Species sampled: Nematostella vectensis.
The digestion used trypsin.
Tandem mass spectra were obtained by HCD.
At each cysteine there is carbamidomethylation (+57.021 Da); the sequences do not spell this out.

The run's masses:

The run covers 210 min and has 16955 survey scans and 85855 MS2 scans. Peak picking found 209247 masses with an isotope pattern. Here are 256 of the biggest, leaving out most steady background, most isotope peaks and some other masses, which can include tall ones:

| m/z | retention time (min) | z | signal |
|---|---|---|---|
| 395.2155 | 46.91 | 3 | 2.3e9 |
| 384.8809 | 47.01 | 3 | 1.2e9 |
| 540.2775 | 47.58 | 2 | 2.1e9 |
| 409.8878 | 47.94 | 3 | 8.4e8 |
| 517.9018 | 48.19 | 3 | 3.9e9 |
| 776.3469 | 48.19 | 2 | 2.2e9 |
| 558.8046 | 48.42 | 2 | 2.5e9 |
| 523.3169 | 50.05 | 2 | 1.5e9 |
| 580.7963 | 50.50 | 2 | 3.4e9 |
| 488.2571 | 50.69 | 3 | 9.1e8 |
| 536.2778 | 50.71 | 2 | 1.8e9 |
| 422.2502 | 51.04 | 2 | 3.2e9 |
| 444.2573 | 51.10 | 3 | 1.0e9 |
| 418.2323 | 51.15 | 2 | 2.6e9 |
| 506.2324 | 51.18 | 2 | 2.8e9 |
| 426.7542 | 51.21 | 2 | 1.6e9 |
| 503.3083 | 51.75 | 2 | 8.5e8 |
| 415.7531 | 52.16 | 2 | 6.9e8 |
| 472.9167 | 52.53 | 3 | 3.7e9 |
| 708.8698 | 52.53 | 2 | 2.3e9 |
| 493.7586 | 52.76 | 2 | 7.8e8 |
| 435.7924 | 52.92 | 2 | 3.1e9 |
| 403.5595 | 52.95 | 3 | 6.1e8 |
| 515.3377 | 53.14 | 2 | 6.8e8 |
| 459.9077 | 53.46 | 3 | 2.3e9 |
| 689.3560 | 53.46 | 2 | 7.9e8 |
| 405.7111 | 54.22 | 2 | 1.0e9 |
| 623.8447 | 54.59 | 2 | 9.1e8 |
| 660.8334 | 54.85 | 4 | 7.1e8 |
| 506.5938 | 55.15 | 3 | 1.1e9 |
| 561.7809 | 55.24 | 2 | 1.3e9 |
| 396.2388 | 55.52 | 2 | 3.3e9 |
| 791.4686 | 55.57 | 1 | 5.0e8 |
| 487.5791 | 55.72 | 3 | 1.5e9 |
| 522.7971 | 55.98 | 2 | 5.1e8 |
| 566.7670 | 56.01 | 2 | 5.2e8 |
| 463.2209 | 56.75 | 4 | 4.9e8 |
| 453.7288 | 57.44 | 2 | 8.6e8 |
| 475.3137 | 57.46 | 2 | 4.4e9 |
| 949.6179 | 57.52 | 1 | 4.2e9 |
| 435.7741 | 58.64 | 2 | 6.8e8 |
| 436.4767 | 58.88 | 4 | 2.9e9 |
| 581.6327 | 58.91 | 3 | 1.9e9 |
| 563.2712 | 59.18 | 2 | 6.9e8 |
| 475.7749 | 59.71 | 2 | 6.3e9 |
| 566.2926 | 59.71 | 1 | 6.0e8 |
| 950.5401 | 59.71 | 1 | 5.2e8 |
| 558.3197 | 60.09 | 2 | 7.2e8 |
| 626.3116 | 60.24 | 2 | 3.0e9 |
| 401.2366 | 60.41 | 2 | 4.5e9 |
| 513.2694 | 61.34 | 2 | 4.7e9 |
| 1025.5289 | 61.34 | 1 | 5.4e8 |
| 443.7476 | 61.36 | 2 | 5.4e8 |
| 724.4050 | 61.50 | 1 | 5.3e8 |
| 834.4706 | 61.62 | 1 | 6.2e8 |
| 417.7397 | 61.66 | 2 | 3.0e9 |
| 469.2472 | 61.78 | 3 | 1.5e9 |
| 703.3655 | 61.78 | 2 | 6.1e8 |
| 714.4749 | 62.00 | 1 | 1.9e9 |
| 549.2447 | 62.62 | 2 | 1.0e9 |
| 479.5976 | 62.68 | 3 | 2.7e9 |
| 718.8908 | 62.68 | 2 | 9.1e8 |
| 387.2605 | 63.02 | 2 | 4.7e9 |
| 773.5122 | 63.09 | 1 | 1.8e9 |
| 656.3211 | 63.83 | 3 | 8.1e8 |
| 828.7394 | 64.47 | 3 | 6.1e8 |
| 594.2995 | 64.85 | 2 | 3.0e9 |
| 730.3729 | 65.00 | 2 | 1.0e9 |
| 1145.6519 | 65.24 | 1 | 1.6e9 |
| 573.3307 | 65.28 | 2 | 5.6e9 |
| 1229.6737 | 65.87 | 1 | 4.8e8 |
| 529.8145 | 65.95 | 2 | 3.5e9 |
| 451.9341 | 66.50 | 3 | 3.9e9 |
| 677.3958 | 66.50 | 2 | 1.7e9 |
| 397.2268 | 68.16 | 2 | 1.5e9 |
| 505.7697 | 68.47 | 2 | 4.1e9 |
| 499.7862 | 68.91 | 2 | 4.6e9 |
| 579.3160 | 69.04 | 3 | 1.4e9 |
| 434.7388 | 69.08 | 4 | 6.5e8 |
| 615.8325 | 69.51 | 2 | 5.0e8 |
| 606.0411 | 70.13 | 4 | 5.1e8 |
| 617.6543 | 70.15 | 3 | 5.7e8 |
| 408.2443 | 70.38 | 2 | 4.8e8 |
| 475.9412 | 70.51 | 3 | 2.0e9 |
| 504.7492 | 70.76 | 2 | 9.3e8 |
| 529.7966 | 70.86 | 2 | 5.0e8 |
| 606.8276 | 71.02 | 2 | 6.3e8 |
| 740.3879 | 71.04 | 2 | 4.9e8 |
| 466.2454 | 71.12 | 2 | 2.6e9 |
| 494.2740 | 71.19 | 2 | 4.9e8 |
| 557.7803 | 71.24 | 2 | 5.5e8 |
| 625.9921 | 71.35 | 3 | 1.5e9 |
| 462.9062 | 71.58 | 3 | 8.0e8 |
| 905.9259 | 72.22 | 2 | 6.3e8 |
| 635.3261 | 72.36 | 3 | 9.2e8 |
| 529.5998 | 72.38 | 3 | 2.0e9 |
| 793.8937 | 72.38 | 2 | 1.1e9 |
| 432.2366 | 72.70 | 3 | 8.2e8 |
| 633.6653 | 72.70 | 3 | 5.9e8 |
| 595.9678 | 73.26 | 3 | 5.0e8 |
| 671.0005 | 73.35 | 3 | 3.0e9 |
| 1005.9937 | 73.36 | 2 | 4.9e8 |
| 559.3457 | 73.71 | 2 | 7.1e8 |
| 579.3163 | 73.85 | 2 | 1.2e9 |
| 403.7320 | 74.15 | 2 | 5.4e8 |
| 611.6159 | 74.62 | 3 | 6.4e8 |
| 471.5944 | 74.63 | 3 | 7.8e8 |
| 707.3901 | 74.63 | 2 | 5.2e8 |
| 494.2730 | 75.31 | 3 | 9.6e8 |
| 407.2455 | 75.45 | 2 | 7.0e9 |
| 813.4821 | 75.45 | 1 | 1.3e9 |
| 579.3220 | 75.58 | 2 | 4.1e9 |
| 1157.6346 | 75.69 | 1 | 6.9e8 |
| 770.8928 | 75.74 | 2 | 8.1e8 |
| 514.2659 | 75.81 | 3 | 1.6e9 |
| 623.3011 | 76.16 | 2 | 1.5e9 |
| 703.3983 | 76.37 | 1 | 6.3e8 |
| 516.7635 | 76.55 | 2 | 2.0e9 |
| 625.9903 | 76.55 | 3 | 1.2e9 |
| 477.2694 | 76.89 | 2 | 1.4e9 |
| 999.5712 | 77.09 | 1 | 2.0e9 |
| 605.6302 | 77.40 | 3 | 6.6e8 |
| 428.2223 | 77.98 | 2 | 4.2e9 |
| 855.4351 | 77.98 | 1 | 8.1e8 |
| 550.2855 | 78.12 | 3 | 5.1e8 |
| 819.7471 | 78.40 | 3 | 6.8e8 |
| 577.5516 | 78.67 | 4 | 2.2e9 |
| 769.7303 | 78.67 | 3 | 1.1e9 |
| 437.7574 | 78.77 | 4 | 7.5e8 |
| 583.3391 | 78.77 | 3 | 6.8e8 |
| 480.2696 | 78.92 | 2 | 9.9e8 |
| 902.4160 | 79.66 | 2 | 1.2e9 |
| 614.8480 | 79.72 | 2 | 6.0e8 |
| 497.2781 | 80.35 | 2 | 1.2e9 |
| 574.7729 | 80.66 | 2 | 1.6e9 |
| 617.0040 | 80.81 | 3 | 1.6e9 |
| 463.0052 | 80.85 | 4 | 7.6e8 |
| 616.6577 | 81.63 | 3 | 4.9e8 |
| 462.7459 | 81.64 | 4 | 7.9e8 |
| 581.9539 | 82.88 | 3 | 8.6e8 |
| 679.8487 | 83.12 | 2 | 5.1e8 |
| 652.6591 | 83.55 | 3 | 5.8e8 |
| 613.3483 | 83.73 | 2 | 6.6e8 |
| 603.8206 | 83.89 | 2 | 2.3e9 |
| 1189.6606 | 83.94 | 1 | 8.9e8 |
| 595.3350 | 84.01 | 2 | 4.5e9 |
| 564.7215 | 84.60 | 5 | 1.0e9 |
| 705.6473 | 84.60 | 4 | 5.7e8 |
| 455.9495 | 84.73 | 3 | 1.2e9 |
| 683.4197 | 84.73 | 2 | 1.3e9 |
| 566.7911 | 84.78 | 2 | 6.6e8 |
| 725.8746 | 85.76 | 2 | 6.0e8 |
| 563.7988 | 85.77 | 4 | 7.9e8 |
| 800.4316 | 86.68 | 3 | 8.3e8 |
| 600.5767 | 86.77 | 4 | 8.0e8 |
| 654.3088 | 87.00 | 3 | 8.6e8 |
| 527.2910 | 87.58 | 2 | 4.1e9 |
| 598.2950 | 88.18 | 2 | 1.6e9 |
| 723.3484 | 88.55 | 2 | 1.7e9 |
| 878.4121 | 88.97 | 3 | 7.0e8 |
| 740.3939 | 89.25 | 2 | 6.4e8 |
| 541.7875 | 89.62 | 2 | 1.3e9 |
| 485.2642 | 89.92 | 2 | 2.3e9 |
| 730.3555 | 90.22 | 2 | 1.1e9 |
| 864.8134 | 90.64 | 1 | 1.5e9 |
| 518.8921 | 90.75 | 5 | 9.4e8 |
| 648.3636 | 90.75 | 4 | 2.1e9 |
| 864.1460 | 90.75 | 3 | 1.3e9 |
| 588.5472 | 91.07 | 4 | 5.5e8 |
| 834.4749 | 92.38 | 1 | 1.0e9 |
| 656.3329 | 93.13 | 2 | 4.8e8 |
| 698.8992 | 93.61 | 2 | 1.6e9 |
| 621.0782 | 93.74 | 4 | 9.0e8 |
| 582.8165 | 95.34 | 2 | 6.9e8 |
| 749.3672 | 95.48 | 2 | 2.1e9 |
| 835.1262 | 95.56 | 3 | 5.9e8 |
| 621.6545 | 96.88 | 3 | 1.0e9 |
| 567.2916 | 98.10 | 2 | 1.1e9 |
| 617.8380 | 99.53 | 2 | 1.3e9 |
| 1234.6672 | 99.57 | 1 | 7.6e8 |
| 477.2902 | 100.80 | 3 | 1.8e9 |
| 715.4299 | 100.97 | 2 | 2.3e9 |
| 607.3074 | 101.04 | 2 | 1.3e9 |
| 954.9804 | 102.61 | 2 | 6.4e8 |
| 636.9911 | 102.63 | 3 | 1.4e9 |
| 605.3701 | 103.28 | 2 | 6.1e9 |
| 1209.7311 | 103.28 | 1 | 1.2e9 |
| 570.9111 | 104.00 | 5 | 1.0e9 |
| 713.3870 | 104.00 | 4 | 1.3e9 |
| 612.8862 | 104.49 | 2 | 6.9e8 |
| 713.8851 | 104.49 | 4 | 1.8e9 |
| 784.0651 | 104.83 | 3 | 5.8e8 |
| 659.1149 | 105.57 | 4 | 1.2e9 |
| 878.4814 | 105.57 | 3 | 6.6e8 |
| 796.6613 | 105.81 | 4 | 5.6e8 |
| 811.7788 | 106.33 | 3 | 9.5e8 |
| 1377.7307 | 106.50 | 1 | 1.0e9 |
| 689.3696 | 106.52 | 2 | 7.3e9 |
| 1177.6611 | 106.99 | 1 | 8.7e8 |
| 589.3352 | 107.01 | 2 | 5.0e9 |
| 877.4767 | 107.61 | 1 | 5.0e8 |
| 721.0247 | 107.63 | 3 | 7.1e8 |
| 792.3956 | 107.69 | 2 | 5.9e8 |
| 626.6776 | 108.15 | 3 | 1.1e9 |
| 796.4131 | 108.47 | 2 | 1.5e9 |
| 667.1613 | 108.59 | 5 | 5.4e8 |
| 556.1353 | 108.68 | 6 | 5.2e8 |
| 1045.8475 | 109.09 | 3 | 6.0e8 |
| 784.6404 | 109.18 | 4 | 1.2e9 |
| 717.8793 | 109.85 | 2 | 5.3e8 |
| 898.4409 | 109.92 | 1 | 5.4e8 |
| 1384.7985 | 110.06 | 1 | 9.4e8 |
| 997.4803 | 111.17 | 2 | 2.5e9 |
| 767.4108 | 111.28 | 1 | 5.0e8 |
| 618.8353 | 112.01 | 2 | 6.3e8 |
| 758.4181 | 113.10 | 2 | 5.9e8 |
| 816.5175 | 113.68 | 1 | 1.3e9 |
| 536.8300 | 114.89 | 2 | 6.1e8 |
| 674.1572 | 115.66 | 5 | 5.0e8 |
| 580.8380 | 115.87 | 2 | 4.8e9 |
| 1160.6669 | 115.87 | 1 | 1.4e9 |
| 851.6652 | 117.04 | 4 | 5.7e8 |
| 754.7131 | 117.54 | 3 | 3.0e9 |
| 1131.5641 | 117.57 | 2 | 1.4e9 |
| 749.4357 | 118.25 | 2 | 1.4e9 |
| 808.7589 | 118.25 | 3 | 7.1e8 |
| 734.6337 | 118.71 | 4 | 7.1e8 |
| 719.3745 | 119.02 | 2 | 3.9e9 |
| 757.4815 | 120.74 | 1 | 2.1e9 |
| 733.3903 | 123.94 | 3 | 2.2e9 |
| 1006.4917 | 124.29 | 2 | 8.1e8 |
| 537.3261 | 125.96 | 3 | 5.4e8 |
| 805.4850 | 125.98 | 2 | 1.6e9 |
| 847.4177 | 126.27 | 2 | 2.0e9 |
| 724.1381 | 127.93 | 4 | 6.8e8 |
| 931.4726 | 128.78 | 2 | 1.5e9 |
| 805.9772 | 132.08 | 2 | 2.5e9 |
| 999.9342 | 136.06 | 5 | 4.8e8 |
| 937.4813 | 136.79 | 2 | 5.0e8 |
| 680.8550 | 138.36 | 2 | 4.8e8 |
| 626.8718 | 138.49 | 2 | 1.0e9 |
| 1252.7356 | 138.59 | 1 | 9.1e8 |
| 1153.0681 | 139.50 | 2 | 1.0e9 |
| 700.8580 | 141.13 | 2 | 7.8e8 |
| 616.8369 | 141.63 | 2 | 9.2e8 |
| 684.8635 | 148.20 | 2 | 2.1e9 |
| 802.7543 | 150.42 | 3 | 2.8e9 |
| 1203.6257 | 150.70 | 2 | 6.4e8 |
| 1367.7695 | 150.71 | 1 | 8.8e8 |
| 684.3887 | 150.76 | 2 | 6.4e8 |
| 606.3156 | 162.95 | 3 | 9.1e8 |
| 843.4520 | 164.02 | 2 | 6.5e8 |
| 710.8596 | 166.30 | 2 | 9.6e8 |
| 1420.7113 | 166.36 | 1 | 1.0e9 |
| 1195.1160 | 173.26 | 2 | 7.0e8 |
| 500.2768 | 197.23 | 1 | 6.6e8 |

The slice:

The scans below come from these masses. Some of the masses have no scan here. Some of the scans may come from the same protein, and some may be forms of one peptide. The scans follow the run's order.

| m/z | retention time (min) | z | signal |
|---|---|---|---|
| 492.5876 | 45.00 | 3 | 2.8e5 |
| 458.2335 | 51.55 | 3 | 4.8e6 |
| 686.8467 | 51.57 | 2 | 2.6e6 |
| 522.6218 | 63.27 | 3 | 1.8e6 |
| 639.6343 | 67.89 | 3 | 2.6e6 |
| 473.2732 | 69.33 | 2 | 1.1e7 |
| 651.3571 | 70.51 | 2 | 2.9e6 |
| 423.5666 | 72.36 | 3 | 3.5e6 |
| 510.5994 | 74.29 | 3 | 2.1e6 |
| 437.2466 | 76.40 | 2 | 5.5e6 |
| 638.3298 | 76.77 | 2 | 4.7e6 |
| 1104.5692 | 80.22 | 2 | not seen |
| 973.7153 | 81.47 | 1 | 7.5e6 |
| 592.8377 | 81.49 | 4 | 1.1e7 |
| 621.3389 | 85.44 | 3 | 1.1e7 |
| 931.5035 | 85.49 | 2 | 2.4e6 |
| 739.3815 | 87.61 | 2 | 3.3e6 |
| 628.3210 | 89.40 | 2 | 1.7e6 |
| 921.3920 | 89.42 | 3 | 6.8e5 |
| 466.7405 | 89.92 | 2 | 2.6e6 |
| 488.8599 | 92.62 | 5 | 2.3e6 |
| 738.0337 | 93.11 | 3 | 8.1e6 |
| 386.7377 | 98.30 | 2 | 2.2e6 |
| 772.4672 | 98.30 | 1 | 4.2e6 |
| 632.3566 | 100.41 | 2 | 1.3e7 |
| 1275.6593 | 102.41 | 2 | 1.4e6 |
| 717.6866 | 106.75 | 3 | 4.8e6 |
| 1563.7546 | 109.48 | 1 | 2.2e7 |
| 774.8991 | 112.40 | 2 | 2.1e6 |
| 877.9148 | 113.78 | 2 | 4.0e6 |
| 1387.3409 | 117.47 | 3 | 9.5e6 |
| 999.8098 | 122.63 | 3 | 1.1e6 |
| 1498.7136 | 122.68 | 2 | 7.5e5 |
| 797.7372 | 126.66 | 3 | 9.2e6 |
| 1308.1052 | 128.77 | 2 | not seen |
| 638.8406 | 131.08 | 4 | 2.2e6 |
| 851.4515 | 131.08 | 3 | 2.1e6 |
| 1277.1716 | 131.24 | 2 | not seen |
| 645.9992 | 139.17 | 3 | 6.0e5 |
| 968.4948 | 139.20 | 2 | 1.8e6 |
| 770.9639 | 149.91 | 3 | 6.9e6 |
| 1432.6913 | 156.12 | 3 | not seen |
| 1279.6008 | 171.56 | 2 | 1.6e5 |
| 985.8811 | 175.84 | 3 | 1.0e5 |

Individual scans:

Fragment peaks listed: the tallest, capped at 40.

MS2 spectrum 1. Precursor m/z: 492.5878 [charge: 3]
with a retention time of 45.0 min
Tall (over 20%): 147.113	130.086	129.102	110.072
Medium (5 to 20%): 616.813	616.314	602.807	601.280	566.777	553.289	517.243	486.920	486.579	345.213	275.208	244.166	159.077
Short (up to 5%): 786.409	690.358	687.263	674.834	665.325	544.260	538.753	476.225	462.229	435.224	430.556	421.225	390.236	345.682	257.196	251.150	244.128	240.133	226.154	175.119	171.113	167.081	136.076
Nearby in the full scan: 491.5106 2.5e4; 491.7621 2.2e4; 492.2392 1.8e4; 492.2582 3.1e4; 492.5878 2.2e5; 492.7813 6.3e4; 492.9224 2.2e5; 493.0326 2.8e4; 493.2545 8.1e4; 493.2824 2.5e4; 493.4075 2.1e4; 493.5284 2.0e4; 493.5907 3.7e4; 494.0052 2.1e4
Labelled peaks:
147.11  y1
275.21  y2
390.24  y3
690.36  y5
345.68  y5++
538.75  y9++
602.81  y10++
159.08  b2
462.23  b9++
601.28  b11++
665.33  b12++
129.10  y1-H2O
130.09  y1-NH3
257.20  y2-H2O
244.17  a3
486.58  precursor-H2O+++
171.11  internal GL
244.13  internal KN[Deamidated]
110.07  Imm-H
136.08  Imm-Y
Peptide call: TGLKN[Deamidated]GVDHYDKK (probable, 95%)

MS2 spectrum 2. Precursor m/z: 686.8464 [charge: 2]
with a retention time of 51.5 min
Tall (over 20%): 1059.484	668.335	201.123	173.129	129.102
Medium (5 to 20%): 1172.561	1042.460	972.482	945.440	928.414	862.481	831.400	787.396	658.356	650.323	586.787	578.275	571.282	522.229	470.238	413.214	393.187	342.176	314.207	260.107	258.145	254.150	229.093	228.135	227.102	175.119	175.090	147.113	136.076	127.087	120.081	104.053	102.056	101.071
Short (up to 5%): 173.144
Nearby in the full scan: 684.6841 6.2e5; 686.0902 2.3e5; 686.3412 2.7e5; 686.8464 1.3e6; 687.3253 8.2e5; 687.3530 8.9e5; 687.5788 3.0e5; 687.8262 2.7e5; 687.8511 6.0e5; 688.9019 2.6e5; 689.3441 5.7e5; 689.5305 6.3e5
Labelled peaks:
147.11  y1
413.21  y3
470.24  y4
571.28  y5
668.34  y6
831.40  y7
945.44  y8
1059.48  y9
1172.56  y10
586.79  y10++
201.12  b2
314.21  b3
129.10  y1-H2O
258.15  y2-H2O
650.32  y6-H2O
928.41  y8-NH3
1042.46  y9-NH3
578.28  y10-NH3++
173.13  a2
228.14  internal LN
229.09  internal NN
342.18  internal LNN
393.19  internal PTGH
522.23  internal PTGHE
102.06  Imm-E
136.08  Imm-Y
Peptide call: SILNNYPTGHEK (confident, 99%)

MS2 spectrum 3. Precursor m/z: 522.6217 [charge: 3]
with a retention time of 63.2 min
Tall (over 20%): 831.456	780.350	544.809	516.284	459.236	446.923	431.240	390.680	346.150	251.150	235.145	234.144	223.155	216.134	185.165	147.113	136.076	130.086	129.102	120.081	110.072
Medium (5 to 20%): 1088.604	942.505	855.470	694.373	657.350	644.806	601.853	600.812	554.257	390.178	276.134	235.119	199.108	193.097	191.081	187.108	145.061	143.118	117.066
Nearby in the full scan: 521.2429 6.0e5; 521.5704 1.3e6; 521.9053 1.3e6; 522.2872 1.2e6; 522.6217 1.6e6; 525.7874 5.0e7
Labelled peaks:
147.11  y1
234.14  y2
1088.60  y9
544.81  y9++
446.92  y11+++
129.10  y1-H2O
130.09  y1-NH3
216.13  y2-H2O
346.15  b3-H2O
459.24  b4-H2O
600.81  b10-H2O++
657.35  b11-H2O++
199.11  a2
516.28  precursor-H2O+++
223.16  internal HL-CO
235.12  internal PH
251.15  internal HL
110.07  Imm-H
136.08  Imm-Y
Peptide call: EPHLPYDRPILSK via the M+1 peak (probable, 90%)

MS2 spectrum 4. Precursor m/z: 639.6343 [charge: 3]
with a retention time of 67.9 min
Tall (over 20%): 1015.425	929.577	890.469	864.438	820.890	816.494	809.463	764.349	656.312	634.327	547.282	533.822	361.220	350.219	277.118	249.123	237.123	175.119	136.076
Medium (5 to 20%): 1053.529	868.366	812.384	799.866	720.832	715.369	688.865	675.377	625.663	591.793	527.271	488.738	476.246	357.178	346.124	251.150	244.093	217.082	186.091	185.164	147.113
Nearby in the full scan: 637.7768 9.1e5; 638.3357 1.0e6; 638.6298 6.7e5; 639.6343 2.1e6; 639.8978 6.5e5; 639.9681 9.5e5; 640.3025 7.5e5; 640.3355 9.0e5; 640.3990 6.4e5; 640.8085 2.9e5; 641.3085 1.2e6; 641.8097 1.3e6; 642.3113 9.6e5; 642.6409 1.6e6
Labelled peaks:
175.12  y1
361.22  y3
476.25  y4
547.28  y5
675.38  y6
890.47  y8
1053.53  y9
527.27  y9++
591.79  y10++
656.31  y11++
720.83  y12++
764.35  y13++
820.89  y14++
277.12  b2
812.38  y14-NH3++
249.12  a2
217.08  internal SE
346.12  internal SEE
136.08  Imm-Y
Peptide call: FEISEEEYSQKADSVR (confident, 99%)

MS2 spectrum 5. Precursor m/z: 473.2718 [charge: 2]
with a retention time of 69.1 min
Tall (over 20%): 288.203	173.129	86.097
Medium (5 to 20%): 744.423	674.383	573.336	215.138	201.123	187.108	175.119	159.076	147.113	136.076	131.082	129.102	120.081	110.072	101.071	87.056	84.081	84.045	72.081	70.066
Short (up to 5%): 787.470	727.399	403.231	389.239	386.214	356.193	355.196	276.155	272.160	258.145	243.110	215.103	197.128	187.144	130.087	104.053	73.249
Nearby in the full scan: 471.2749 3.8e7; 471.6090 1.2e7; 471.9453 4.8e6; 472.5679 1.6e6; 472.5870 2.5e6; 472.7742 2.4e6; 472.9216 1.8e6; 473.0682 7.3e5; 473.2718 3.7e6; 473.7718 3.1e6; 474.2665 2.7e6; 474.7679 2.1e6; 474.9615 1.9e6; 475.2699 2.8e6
Labelled peaks:
175.12  y1
288.20  y2
403.23  y3
573.34  y5
674.38  y6
787.47  y7
159.08  b2
272.16  b3
355.20  b4-H2O
131.08  a2
173.13  internal TV-CO
187.14  internal LT-CO
197.13  internal LT-H2O
201.12  internal TV
215.14  internal LT
72.08  Imm-V
86.10  Imm-L/I
Peptide call: SALTVADLR (confident, 99%)

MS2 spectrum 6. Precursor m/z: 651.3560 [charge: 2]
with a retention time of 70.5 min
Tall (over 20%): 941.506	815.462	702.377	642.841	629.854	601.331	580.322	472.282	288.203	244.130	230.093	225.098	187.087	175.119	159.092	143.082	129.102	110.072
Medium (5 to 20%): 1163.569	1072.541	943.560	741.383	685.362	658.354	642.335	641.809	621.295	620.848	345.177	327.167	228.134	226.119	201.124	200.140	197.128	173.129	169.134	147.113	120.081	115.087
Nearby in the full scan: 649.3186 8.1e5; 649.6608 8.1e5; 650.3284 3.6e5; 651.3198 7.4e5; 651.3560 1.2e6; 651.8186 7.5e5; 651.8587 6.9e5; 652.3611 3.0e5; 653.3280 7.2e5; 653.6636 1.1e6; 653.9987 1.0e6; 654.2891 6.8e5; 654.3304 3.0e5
Labelled peaks:
175.12  y1
601.33  y5
702.38  y6
815.46  y7
943.56  y8
472.28  y8++
580.32  y10++
143.08  b1
244.13  b2
226.12  b2-H2O
115.09  a1
642.84  precursor-NH3++
169.13  internal PV-CO
173.13  internal VT-CO
197.13  internal PV
201.12  internal VT
327.17  internal TDK-H2O
345.18  internal TDK
Peptide call: [Carbamyl]-VTDKLTPVTER (probable, 90%)

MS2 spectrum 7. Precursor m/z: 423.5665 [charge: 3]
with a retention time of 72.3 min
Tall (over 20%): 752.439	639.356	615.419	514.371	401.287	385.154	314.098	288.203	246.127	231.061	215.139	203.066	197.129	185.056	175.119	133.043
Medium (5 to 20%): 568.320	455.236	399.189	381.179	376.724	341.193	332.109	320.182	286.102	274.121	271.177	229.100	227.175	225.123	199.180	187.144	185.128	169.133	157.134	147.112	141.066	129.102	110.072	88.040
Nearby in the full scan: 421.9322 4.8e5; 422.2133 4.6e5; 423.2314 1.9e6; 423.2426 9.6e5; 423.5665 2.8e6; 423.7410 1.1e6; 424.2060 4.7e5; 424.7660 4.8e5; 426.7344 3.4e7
Labelled peaks:
147.11  y1
341.19  y3
455.24  y4
568.32  y5
639.36  y6
320.18  y6++
752.44  y7
376.72  y7++
129.10  y1-H2O
225.12  b2-H2O
385.15  b3-H2O
215.14  a2
110.07  Imm-H
133.04  Imm-C(cam)
Peptide call: ELCILALNHGK via the M+1 peak (confident, 99%)

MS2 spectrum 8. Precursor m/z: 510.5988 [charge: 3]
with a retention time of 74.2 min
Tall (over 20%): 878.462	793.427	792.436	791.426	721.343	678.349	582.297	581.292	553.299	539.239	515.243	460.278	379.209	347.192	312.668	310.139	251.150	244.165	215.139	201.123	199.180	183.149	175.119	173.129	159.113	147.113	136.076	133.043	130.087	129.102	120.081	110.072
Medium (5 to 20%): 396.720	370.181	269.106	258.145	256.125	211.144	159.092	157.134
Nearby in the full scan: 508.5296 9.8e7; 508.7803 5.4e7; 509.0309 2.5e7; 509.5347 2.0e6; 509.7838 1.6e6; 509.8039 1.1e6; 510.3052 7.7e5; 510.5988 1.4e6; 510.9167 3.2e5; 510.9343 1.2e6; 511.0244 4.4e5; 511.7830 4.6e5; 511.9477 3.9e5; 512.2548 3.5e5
Labelled peaks:
147.11  y1
347.19  y3
460.28  y4
678.35  y6
791.43  y7
878.46  y8
251.15  b2
379.21  b3
539.24  b4
370.18  b6++
129.10  y1-H2O
130.09  y1-NH3
258.15  y2-H2O
721.34  b6-H2O
110.07  Imm-H
133.04  Imm-C(cam)
Peptide call: IHQCISISMLAEK (confident, 99%)

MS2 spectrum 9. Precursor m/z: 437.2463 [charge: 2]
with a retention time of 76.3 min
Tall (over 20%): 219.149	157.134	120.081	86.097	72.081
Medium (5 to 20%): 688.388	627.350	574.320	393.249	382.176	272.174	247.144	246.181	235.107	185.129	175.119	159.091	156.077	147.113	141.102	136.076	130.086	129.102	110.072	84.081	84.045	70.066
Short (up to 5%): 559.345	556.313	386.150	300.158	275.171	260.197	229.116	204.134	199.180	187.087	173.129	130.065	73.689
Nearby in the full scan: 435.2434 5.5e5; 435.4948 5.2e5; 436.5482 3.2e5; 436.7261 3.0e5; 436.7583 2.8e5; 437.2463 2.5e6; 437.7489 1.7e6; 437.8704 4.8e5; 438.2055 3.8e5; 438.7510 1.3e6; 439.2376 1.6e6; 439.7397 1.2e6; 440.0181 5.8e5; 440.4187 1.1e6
Labelled peaks:
147.11  y1
246.18  y2
393.25  y3
556.31  y4
627.35  y5
247.14  b2
129.10  y1-H2O
130.09  y1-NH3
219.15  a2
235.11  internal AY
382.18  internal AYF
72.08  Imm-V
84.08  Imm-K-NH3
120.08  Imm-F
136.08  Imm-Y
Peptide call: FVAYFVK (confident, 99%)

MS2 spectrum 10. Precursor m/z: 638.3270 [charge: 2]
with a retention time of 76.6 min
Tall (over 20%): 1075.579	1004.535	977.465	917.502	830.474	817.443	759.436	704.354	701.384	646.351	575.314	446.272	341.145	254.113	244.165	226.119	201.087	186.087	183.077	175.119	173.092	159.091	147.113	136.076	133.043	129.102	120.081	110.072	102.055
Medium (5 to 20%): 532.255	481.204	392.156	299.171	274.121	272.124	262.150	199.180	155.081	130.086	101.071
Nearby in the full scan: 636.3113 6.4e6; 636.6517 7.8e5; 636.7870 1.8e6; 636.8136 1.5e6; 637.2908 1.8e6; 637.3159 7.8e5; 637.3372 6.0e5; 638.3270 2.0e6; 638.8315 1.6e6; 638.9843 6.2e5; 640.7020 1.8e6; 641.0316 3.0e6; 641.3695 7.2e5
Labelled peaks:
175.12  y1
704.35  y6
817.44  y7
977.47  y8
186.09  b2
299.17  b3
101.07  Imm-Q
102.06  Imm-E
133.04  Imm-C(cam)
Peptide call: GQLCIAESLER (likely, 70%)

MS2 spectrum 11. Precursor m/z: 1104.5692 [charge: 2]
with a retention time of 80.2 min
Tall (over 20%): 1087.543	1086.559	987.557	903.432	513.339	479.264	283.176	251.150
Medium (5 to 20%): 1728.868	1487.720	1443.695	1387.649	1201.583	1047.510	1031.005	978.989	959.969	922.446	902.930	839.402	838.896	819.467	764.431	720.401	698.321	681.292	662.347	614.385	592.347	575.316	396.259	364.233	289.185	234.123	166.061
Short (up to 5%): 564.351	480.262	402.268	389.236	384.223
Labelled peaks:
289.19  y3
402.27  y4
764.43  y7
1201.58  y11
1387.65  y13
251.15  b2
364.23  b3
479.26  b4
592.35  b5
720.40  b6
819.47  b7
838.90  b15++
902.93  b16++
1047.51  y10-NH3
564.35  a5
384.22  internal AQIA
839.40  b15++ iso1
903.43  b16++ iso1
Peptide call: IHLDIQVGEHANDYAQIAAK via the M+2 peak (likely, 75%) or IHLDIQVGEHAN[Deamidated]DYAQIAAK via the M+1 peak (unlikely, 20%)
Either deamidation, or the instrument picked a heavier isotope.

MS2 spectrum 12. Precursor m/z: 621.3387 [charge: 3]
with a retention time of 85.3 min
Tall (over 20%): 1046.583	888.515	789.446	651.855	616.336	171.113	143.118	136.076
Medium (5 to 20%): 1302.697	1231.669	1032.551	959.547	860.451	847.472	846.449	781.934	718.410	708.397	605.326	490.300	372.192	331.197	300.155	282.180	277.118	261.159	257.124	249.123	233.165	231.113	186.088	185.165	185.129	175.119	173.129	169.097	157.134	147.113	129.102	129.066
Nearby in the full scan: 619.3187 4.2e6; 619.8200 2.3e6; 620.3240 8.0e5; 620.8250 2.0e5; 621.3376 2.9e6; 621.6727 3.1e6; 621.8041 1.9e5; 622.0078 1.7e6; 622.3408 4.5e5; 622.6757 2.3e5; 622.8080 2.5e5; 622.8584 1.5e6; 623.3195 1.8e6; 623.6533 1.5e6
Labelled peaks:
147.11  y1
490.30  y4
605.33  y5
718.41  y6
789.45  y7
888.52  y8
959.55  y9
1046.58  y10
1231.67  y12
616.34  y12++
1302.70  y13
651.86  y13++
708.40  y14++
781.93  y15++
846.45  y16++
171.11  b2
300.16  b3
129.10  y1-H2O
143.12  a2
129.07  internal AG
157.13  internal LA-CO
185.13  internal LA
186.09  internal GQ
233.17  internal FL-CO
249.12  internal EF-CO
257.12  internal AGQ
261.16  internal FL
277.12  internal EF
Peptide call: GIEFLAGQSAVALDNTKK (confident, 99%)

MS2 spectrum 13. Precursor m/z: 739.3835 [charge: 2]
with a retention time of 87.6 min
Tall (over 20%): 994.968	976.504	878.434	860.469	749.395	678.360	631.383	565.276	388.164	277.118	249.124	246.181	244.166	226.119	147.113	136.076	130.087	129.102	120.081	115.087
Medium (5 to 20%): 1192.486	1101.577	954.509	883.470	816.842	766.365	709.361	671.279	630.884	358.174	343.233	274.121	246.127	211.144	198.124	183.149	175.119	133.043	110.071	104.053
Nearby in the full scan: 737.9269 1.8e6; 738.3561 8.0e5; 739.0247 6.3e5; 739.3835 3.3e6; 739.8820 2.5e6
Labelled peaks:
147.11  y1
246.18  y2
343.23  y3
883.47  y8
954.51  y9
1101.58  y10
277.12  b2
129.10  y1-H2O
130.09  y1-NH3
358.17  b3-H2O
249.12  a2
110.07  Imm-H
120.08  Imm-F
Peptide call: EFVFAFANAHPVK via the M+1 peak (probable, 85%)

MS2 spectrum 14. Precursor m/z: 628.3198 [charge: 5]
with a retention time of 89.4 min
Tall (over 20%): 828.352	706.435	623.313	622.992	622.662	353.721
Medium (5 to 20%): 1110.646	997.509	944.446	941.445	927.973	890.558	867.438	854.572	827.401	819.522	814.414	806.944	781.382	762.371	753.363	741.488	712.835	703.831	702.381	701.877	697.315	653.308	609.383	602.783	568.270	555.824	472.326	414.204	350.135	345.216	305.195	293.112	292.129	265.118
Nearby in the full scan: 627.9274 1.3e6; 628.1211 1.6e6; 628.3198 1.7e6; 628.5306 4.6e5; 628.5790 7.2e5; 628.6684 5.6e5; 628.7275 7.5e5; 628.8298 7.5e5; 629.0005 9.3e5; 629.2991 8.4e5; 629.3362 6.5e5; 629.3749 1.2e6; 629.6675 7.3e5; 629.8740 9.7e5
Labelled peaks:
827.40  y7
414.20  y7++
293.11  b2
265.12  a2
Peptide call: YEIEGVRECLLAHQAQSLVIPHSTTER via the M+1 peak (unlikely, 20%) or YEIEGVRECLLAHQ[Deamidated]AQSLVIPHSTTER (unlikely, 15%) or YEIEGVRECLLAHQAQ[Deamidated]SLVIPHSTTER (unlikely, 15%)
Either deamidation, or the instrument picked a heavier isotope.

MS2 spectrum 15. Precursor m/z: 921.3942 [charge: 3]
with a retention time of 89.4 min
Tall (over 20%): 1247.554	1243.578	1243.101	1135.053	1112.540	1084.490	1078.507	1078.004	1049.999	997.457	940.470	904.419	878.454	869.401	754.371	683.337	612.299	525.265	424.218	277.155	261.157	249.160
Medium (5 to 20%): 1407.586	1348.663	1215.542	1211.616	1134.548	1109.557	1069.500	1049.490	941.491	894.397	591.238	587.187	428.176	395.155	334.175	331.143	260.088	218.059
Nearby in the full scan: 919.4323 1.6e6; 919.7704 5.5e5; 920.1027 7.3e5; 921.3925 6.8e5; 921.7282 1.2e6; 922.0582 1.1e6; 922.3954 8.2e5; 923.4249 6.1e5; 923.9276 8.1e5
Labelled peaks:
261.16  y2
424.22  y3
525.27  y4
612.30  y5
683.34  y6
754.37  y7
869.40  y8
997.46  y10
1084.49  y11
1247.55  y12
1407.59  y13
260.09  b3
591.24  b6-H2O
894.40  b9-H2O
334.18  internal SVF
Peptide call: SDGYSVFGVQSGGNCYSGADAASTYNK (probable, 90%)

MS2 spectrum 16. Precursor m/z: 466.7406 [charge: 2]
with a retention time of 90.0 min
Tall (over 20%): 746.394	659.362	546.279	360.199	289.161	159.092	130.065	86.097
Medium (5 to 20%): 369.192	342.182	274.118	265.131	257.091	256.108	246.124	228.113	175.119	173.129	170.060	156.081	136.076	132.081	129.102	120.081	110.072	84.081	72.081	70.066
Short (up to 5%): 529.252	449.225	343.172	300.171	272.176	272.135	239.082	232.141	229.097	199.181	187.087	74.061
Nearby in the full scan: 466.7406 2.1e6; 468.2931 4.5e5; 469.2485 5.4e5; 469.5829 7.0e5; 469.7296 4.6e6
Labelled peaks:
175.12  y1
232.14  y2
289.16  y3
360.20  y4
546.28  y5
659.36  y6
746.39  y7
274.12  b2
272.14  y3-NH3
343.17  y4-NH3
529.25  y5-NH3
265.13  y5-NH3++
256.11  b2-H2O
369.19  b3-H2O
246.12  a2
272.18  internal LW-CO
300.17  internal LW
86.10  Imm-L/I
159.09  Imm-W
Peptide call: WSLWAGGR (confident, 99%)

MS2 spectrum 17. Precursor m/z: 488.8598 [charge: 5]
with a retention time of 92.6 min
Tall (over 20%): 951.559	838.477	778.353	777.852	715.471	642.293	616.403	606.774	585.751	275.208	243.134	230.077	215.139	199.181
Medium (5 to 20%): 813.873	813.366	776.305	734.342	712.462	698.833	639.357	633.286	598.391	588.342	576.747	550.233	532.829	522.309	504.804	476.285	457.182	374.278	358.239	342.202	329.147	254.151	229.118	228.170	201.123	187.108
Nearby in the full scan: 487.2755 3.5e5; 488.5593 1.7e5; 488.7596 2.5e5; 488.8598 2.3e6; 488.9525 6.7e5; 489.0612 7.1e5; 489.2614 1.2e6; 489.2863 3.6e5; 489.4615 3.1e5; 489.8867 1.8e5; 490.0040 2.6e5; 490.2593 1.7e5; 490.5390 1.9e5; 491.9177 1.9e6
Labelled peaks:
275.21  y2
374.28  y3
616.40  y5
715.47  y6
358.24  y6++
522.31  y9++
585.75  b10++
642.29  b11++
698.83  b12++
813.37  b14++
598.39  y5-H2O
576.75  b10-H2O++
633.29  b11-H2O++
187.11  internal SV
201.12  internal DL-CO
215.14  internal EL-CO
228.17  internal VK
229.12  internal DL
230.08  internal ND
243.13  internal EL
329.15  internal NDV
342.20  internal DLL
813.87  b14++ iso1
Peptide call: ASVHTQCRDDLLNDVVELVKK via the M+1 peak (probable, 90%)

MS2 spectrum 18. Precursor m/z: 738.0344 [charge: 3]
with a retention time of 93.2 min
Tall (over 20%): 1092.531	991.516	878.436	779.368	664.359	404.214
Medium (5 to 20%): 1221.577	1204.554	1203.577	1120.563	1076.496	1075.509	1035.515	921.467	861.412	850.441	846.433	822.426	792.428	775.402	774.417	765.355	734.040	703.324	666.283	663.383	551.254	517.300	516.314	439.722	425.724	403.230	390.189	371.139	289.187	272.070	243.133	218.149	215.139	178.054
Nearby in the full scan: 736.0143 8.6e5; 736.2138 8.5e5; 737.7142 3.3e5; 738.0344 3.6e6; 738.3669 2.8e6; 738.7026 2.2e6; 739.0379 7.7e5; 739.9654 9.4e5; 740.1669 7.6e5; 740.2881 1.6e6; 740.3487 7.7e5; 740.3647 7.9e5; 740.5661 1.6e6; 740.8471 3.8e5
Labelled peaks: no assignments
Peptide call: no reliable match

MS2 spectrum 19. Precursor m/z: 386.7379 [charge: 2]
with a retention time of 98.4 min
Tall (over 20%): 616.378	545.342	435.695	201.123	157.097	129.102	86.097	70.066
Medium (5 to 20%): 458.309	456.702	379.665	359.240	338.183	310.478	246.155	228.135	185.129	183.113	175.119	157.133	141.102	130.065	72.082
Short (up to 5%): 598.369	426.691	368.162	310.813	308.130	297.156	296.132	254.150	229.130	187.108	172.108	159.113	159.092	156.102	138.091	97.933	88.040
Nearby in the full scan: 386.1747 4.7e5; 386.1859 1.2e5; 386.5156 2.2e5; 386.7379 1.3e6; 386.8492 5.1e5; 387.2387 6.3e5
Labelled peaks:
175.12  y1
246.16  y2
359.24  y3
458.31  y4
616.38  y6
157.10  b2
229.13  y2-NH3
598.37  y6-H2O
297.16  b4-H2O
129.10  a2
157.13  internal IA-CO
183.11  internal VT-H2O
185.13  internal IA
201.12  internal VT
72.08  Imm-V
86.10  Imm-L/I
Peptide call: GVTGVIAR (probable, 95%)

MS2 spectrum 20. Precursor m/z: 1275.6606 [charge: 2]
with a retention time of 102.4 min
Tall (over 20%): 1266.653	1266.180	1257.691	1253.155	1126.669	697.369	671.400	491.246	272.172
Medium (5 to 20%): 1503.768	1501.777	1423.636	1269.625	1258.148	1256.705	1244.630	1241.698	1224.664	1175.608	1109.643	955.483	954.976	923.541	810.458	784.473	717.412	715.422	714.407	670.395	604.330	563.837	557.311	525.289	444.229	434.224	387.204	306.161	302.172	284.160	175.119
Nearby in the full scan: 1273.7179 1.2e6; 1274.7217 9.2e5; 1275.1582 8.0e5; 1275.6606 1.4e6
Labelled peaks:
175.12  y1
272.17  y2
714.41  y7
1126.67  y11
1241.70  y12
302.17  b3
525.29  y5-NH3
697.37  y7-NH3
810.46  y8-NH3
923.54  y9-NH3
1109.64  y11-NH3
1224.66  y12-NH3
1501.78  y14-NH3
284.16  b3-H2O
1266.65  precursor-NH3++
Peptide call: TVTLSNGNMLNYDSVLIATGGRPR via the M+1 peak (probable, 85%)

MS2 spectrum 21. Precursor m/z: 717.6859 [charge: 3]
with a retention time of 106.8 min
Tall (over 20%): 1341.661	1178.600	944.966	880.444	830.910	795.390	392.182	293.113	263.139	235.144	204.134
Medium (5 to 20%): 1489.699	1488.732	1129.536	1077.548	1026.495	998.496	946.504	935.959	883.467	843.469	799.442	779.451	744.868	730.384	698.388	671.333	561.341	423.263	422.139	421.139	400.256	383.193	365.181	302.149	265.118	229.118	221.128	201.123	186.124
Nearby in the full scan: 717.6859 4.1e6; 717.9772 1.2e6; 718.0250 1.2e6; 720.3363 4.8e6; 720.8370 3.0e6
Labelled peaks:
204.13  y2
400.26  y4
799.44  y7
946.50  y8
1077.55  y9
1178.60  y10
1341.66  y11
671.33  y11++
1488.73  y12
744.87  y12++
795.39  y13++
830.91  y14++
880.44  y15++
944.97  y16++
1026.50  y17++
263.14  b2
392.18  b3
186.12  y2-H2O
935.96  y16-H2O++
235.14  a2
201.12  internal EV-CO
229.12  internal EV
265.12  internal YT
293.11  internal YE
383.19  internal EPVG
Peptide call: VYEVATFYTMFNREPVGK (probable, 90%)

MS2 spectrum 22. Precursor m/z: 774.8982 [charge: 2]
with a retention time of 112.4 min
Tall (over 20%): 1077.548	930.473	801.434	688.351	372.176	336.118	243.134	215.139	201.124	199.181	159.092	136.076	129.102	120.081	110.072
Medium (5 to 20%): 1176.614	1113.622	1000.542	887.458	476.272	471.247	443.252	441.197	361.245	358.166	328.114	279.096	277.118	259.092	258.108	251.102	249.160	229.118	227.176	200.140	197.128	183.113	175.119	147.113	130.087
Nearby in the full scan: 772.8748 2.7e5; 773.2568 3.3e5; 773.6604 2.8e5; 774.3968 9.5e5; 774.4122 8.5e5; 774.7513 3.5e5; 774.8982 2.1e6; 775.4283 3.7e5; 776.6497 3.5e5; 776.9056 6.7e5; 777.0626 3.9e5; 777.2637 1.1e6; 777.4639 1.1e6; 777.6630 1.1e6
Labelled peaks:
147.11  y1
361.25  y3
476.27  y4
688.35  y6
801.43  y7
930.47  y8
1077.55  y9
1176.61  y10
243.13  b2
372.18  b3
471.25  b4
129.10  y1-H2O
130.09  y1-NH3
215.14  a2
443.25  a4
201.12  internal EV-CO
229.12  internal EV
259.09  internal EE
277.12  internal FE
328.11  internal PDD
441.20  internal IPDD
120.08  Imm-F
Peptide call: LEEVFEIPDDLTK via the M+1 peak (confident, 99%)

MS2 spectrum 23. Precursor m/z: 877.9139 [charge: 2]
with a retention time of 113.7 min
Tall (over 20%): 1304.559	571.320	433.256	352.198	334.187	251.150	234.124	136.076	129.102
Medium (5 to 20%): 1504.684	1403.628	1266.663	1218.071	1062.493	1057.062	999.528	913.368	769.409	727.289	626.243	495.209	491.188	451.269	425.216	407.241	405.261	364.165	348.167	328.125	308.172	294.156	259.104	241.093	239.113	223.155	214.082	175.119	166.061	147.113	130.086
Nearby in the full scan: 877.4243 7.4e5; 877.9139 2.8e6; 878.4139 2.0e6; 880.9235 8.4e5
Labelled peaks:
147.11  y1
364.17  y3
495.21  y4
626.24  y5
727.29  y6
913.37  y7
1304.56  y10
1403.63  y11
1504.68  y12
251.15  b2
352.20  b3
451.27  b4
129.10  y1-H2O
130.09  y1-NH3
334.19  b3-H2O
433.26  b4-H2O
223.16  a2
239.11  internal HT
Peptide call: LHTVPFFWTMMCGK (confident, 99%)

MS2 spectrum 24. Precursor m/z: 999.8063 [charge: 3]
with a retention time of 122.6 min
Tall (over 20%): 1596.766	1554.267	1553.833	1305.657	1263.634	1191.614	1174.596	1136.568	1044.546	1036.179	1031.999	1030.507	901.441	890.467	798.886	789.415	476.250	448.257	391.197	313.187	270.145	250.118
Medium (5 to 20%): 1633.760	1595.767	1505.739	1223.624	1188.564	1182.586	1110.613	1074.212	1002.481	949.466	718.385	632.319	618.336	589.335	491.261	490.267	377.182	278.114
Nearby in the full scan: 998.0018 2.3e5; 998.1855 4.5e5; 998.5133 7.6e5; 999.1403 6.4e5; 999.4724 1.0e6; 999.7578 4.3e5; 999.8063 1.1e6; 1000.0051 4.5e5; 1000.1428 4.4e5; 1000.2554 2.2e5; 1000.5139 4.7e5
Labelled peaks:
491.26  y4
718.39  y6
789.42  y7
890.47  y8
1263.63  y11
632.32  y11++
1223.62  b11
Peptide call: DLQAQTEPIINCFSDPEFTAQVQSTR via the M+2 peak (possible, 50%) or DLQAQTEPIIN[Deamidated]CFSDPEFTAQVQSTR via the M+1 peak (unlikely, 5%)
Either deamidation, or the instrument picked a heavier isotope.

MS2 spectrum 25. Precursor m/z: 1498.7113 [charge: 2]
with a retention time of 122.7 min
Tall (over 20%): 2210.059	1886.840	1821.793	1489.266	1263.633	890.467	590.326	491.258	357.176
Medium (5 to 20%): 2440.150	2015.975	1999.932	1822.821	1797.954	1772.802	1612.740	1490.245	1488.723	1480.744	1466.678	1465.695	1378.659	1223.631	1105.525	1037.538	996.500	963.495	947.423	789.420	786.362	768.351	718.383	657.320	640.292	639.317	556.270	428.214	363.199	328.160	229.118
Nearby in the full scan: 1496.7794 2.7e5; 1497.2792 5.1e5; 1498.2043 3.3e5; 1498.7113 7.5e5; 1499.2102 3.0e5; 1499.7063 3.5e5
Labelled peaks:
363.20  y3
491.26  y4
590.33  y5
718.38  y6
789.42  y7
890.47  y8
1037.54  y9
1263.63  y11
1378.66  y12
1465.70  y13
1772.80  y15
1886.84  y16
1999.93  y17
2210.06  y19
1105.53  y19++
2440.15  y21
229.12  b2
357.18  b3
428.21  b4
556.27  b5
657.32  b6
786.36  b7
996.50  b9
1223.63  b11
639.32  b6-H2O
640.29  b6-NH3
768.35  b7-H2O
328.16  internal QAQ
Peptide call: DLQAQTEPIINCFSDPEFTAQVQSTR via the M+1 peak (confident, 99%)

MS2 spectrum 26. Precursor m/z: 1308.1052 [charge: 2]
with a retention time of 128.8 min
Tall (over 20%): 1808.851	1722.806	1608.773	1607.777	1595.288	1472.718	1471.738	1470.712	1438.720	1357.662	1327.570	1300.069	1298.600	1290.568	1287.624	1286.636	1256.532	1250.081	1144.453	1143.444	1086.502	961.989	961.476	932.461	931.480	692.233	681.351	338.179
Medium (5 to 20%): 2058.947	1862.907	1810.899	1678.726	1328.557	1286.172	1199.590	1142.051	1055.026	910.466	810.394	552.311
Labelled peaks:
338.18  y2
552.31  y4
681.35  y5
810.39  y6
1086.50  y8
1199.59  y9
1286.64  y10
1357.66  y11
1607.78  y13
1808.85  y15
961.48  y16++
692.23  b7
1143.44  b11
1256.53  b12
1327.57  b13
1144.45  b11 iso1
1608.77  y13 iso1
Peptide call: DSESSADLSNHLASLFEEETLYR via the M+2 peak (confident, 99%)

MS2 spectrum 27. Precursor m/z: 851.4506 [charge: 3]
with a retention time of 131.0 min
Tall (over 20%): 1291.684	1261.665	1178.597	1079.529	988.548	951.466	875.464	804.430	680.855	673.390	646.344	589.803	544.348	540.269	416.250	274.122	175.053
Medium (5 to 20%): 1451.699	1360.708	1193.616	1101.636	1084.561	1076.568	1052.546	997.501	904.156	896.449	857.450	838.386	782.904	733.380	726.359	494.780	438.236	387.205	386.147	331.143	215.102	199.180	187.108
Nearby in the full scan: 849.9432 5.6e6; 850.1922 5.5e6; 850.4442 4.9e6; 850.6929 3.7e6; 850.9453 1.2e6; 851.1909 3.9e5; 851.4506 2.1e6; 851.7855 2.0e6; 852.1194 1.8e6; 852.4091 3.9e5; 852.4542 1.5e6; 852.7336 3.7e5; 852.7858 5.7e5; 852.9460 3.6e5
Labelled peaks:
416.25  y4
544.35  y5
673.39  y6
804.43  y7
875.46  y8
438.24  y8++
988.55  y9
494.78  y9++
1101.64  y10
1261.67  y11
215.10  b2
838.39  b7
951.47  b8
1079.53  b9
540.27  b9++
1178.60  b10
589.80  b10++
1291.68  b11
646.34  b11++
1451.70  b12
726.36  b12++
782.90  b13++
857.45  y8-H2O
187.11  a2
274.12  internal LC
387.21  internal LCL
Peptide call: DVMQNHLLQVLCLIAMEKPATK (confident, 99%)

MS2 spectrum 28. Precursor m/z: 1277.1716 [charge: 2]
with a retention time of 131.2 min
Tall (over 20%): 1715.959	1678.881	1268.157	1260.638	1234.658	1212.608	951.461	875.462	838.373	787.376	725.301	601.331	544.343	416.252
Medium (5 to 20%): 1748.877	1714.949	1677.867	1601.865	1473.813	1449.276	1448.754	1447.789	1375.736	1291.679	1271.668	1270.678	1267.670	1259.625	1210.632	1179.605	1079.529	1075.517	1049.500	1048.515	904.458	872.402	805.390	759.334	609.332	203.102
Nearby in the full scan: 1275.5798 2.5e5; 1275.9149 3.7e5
Labelled peaks:
416.25  y4
544.34  y5
875.46  y8
1473.81  y13
1601.87  y14
1714.95  y15
725.30  b6
838.37  b7
951.46  b8
1079.53  b9
1291.68  b11
1677.87  b14
1210.63  y21-NH3++
1267.67  precursor-H2O++
1268.16  precursor-NH3++
1678.88  b14 iso1
1715.96  y15 iso1
Peptide call: DVMQNHLLQVLCLIAMEKPATK via the M+1 peak (probable, 90%)

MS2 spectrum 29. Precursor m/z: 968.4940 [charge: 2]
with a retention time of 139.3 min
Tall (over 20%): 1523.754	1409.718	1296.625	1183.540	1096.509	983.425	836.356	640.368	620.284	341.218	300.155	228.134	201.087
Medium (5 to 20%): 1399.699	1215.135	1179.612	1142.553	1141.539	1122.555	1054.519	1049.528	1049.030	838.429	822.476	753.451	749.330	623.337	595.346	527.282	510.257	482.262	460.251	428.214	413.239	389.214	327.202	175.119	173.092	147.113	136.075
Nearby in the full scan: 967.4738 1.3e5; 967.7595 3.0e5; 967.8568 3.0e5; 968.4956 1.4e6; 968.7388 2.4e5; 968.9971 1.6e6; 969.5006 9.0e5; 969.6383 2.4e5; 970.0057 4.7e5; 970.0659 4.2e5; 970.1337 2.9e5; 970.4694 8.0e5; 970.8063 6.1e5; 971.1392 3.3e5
Labelled peaks:
147.11  y1
389.21  y3
460.25  y4
620.28  y5
749.33  y6
836.36  y7
983.43  y8
1096.51  y9
1183.54  y10
1296.63  y11
1409.72  y12
1523.75  y13
201.09  b2
300.16  b3
413.24  b4
527.28  b5
640.37  b6
753.45  b7
510.26  b5-NH3
623.34  b6-NH3
822.48  b8-H2O
173.09  a2
228.13  internal IN
327.20  internal VIN
341.22  internal INL
Peptide call: AEVINLLSLFSECANQK (confident, 99%)

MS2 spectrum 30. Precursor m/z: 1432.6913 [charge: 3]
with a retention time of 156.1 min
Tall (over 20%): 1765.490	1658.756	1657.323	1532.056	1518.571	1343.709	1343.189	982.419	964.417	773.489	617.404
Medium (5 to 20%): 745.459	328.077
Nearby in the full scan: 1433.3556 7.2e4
Labelled peaks:
617.40  y5
773.49  y7
1343.19  y23++
1657.32  y29++
982.42  b9
964.42  b9-H2O
Peptide call: FGYTDDPSVPDDSITPTFAASVFYVENERWDGVPFILK via the M+1 peak (possible, 60%)

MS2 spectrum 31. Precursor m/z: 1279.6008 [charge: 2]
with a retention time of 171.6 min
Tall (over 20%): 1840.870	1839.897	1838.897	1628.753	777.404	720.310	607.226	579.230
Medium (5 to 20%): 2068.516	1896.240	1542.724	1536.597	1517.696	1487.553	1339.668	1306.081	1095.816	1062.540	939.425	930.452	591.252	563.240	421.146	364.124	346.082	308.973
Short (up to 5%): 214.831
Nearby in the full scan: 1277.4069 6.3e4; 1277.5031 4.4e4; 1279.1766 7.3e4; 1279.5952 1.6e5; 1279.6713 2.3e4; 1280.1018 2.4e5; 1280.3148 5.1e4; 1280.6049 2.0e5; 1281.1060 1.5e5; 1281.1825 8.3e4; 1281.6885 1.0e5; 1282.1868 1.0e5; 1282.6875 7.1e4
Labelled peaks:
777.40  y6
1062.54  y9
1628.75  y14
1838.90  y16
364.12  b3
421.15  b4
607.23  b5
720.31  b6
930.45  b8
579.23  a5
1839.90  y16 iso1
Peptide call: [Gln->pyro-Glu]-QHDGWLPISAMNYVADFLNMPR (probable, 90%)

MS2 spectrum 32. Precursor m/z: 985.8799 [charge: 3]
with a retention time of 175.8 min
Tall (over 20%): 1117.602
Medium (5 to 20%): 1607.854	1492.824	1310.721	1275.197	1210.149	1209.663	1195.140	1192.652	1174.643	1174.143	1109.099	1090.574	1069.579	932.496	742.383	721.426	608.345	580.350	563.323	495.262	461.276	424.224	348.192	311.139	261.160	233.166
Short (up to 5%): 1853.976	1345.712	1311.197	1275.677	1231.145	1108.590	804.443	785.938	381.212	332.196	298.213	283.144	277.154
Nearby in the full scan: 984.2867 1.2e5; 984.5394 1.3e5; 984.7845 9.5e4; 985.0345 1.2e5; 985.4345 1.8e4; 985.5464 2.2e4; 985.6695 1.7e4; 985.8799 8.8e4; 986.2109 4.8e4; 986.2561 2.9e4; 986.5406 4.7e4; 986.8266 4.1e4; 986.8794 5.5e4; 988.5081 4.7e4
Labelled peaks:
804.44  y7
932.50  y8
1192.65  y10
1492.82  y13
1607.85  y14
1853.98  y16
1117.60  y20++
1174.14  y21++
1209.66  y22++
261.16  b2
424.22  b3
608.35  b5
721.43  b6
1174.64  y10-H2O
1108.59  y20-H2O++
1109.10  y20-NH3++
233.17  a2
580.35  a5
277.15  internal YL
283.14  internal FY-CO
298.21  internal LAL
311.14  internal FY
348.19  internal YLA
381.21  internal PPSV
461.28  internal YLAL
495.26  internal FYLA
Peptide call: LFYLALPPSVFVDATKFIQAVLMTNR via the M+1 peak (probable, 90%)

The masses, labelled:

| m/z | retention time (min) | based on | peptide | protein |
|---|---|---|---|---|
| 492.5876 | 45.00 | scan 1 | TGLKN[Deamidated]GVDHYDKK | Tetraspanin (A7RXD6) |
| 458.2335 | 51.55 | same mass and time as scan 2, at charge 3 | SILNNYPTGHEK | NADH dehydrogenase [ubiquinone] flavoprotein 2, mitochondrial (A7RRK0) |
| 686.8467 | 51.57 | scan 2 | SILNNYPTGHEK | NADH dehydrogenase [ubiquinone] flavoprotein 2, mitochondrial (A7RRK0) |
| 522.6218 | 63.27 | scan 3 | EPHLPYDRPILSK via the M+1 peak | Rieske domain-containing protein (A7RMA2) |
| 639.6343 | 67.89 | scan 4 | FEISEEEYSQKADSVR | CAP-Gly domain-containing protein (A7S7S7) |
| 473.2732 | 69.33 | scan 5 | SALTVADLR | Glucose-6-phosphate 1-dehydrogenase (A7SRK6) |
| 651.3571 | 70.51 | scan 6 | [Carbamyl]-VTDKLTPVTER | Proteasome subunit beta (A7S1L2) |
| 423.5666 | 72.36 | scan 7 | ELCILALNHGK via the M+1 peak | Trans-1,2-dihydrobenzene-1,2-diol dehydrogenase (A7SPL2) |
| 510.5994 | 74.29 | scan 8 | IHQCISISMLAEK | v1g163572 |
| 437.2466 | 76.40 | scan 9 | FVAYFVK | Rieske domain-containing protein (A7RMA2) |
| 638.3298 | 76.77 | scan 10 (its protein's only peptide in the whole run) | GQLCIAESLER (uncertain) | Uncharacterized protein (A7S7K5), if the peptide is right (rests on one peptide) |
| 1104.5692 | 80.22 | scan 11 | IHLDIQVGEHANDYAQIAAK via the M+2 peak (uncertain) | GOLD domain-containing protein (A7SK51) |
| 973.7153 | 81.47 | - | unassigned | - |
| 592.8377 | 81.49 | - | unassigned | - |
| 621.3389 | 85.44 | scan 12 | GIEFLAGQSAVALDNTKK | Rieske domain-containing protein (A7RMA2) |
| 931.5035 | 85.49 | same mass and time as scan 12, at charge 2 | GIEFLAGQSAVALDNTKK | Rieske domain-containing protein (A7RMA2) |
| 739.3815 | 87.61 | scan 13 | EFVFAFANAHPVK via the M+1 peak | Perilipin (A7SZB9) |
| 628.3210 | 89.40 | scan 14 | YEIEGVRECLLAHQAQSLVIPHSTTER via the M+1 peak (only a guess) | Trans-1,2-dihydrobenzene-1,2-diol dehydrogenase (A7SPL2), if the peptide is right |
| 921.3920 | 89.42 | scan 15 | SDGYSVFGVQSGGNCYSGADAASTYNK | WSC domain-containing protein (A7SV14) |
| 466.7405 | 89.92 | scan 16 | WSLWAGGR | GOLD domain-containing protein (A7SK51) |
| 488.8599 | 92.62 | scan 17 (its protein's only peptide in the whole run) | ASVHTQCRDDLLNDVVELVKK via the M+1 peak | Protein kinase C and casein kinase substrate in neurons protein 1 (A7S0K6) (rests on one peptide) |
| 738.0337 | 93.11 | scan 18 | unassigned | - |
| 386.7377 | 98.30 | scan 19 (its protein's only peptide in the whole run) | GVTGVIAR | Uncharacterized protein (A7RJ50) (rests on one peptide) |
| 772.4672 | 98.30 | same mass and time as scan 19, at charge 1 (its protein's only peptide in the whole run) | GVTGVIAR | Uncharacterized protein (A7RJ50) (rests on one peptide) |
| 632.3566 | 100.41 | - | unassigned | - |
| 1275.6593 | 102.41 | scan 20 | TVTLSNGNMLNYDSVLIATGGRPR via the M+1 peak | Rieske domain-containing protein (A7RMA2) |
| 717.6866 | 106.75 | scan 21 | VYEVATFYTMFNREPVGK | NADH dehydrogenase [ubiquinone] flavoprotein 2, mitochondrial (A7RRK0) |
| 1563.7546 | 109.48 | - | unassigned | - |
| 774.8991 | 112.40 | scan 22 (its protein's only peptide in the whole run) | LEEVFEIPDDLTK via the M+1 peak | Uncharacterized protein (A7S7K5) (rests on one peptide) |
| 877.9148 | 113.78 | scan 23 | LHTVPFFWTMMCGK | Rieske domain-containing protein (A7RMA2) |
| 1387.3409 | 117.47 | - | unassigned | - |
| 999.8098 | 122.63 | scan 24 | DLQAQTEPIINCFSDPEFTAQVQSTR via the M+2 peak (uncertain) | v1g163572, if the peptide is right |
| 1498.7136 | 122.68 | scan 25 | DLQAQTEPIINCFSDPEFTAQVQSTR via the M+1 peak | v1g163572 |
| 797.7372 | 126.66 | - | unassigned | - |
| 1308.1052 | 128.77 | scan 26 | DSESSADLSNHLASLFEEETLYR via the M+2 peak | Glucose-6-phosphate 1-dehydrogenase (A7SRK6) |
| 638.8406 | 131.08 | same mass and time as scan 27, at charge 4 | DVMQNHLLQVLCLIAMEKPATK | Glucose-6-phosphate 1-dehydrogenase (A7SRK6) |
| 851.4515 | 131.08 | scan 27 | DVMQNHLLQVLCLIAMEKPATK | Glucose-6-phosphate 1-dehydrogenase (A7SRK6) |
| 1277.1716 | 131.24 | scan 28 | DVMQNHLLQVLCLIAMEKPATK via the M+1 peak | Glucose-6-phosphate 1-dehydrogenase (A7SRK6) |
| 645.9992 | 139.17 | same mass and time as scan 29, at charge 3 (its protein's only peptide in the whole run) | AEVINLLSLFSECANQK | EF-hand domain-containing protein (A7SPM7) (rests on one peptide) |
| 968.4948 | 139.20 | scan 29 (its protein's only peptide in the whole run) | AEVINLLSLFSECANQK | EF-hand domain-containing protein (A7SPM7) (rests on one peptide) |
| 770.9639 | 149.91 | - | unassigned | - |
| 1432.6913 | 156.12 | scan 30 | FGYTDDPSVPDDSITPTFAASVFYVENERWDGVPFILK via the M+1 peak (uncertain) | Glucose-6-phosphate 1-dehydrogenase (A7SRK6), if the peptide is right |
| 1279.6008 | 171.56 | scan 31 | [Gln->pyro-Glu]-QHDGWLPISAMNYVADFLNMPR | NADH dehydrogenase [ubiquinone] flavoprotein 2, mitochondrial (A7RRK0) |
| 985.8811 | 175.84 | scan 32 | LFYLALPPSVFVDATKFIQAVLMTNR via the M+1 peak | Glucose-6-phosphate 1-dehydrogenase (A7SRK6) |

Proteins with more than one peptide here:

- Scans 2, 21 and 31: 3 peptides of NADH dehydrogenase [ubiquinone] flavoprotein 2, mitochondrial (NEMVEDRAFT_v1g90754, A7RRK0). These scans cover residues 41-52, 65-86 and 89-106 of its 202 residues.
- Scans 3, 9, 12, 20 and 23: 5 peptides of Rieske domain-containing protein (NEMVEDRAFT_v1g86396, A7RMA2). These scans cover residues 163-175, 196-237, 442-455 and 480-486 of its 509 residues.
- Scans 5, 26, 27, 28 and 32: 4 peptides of Glucose-6-phosphate 1-dehydrogenase (NEMVEDRAFT_v1g246951, A7SRK6). These scans cover residues 6-14, 70-95, 109-131 and 191-212 of its 452 residues. Scan 30 may belong here too.
- Scans 8 and 25: 2 peptides of Eukaryotic translation initiation factor 3 subunit E (v1g163572, A7RWP6). These scans cover residues 84-109 and 345-357 of its 448 residues. Scan 24 may belong here too.
- Scans 11 and 16: 2 peptides of GOLD domain-containing protein (NEMVEDRAFT_v1g171497, A7SK51). These scans cover residues 111-118 and 121-140 of its 217 residues.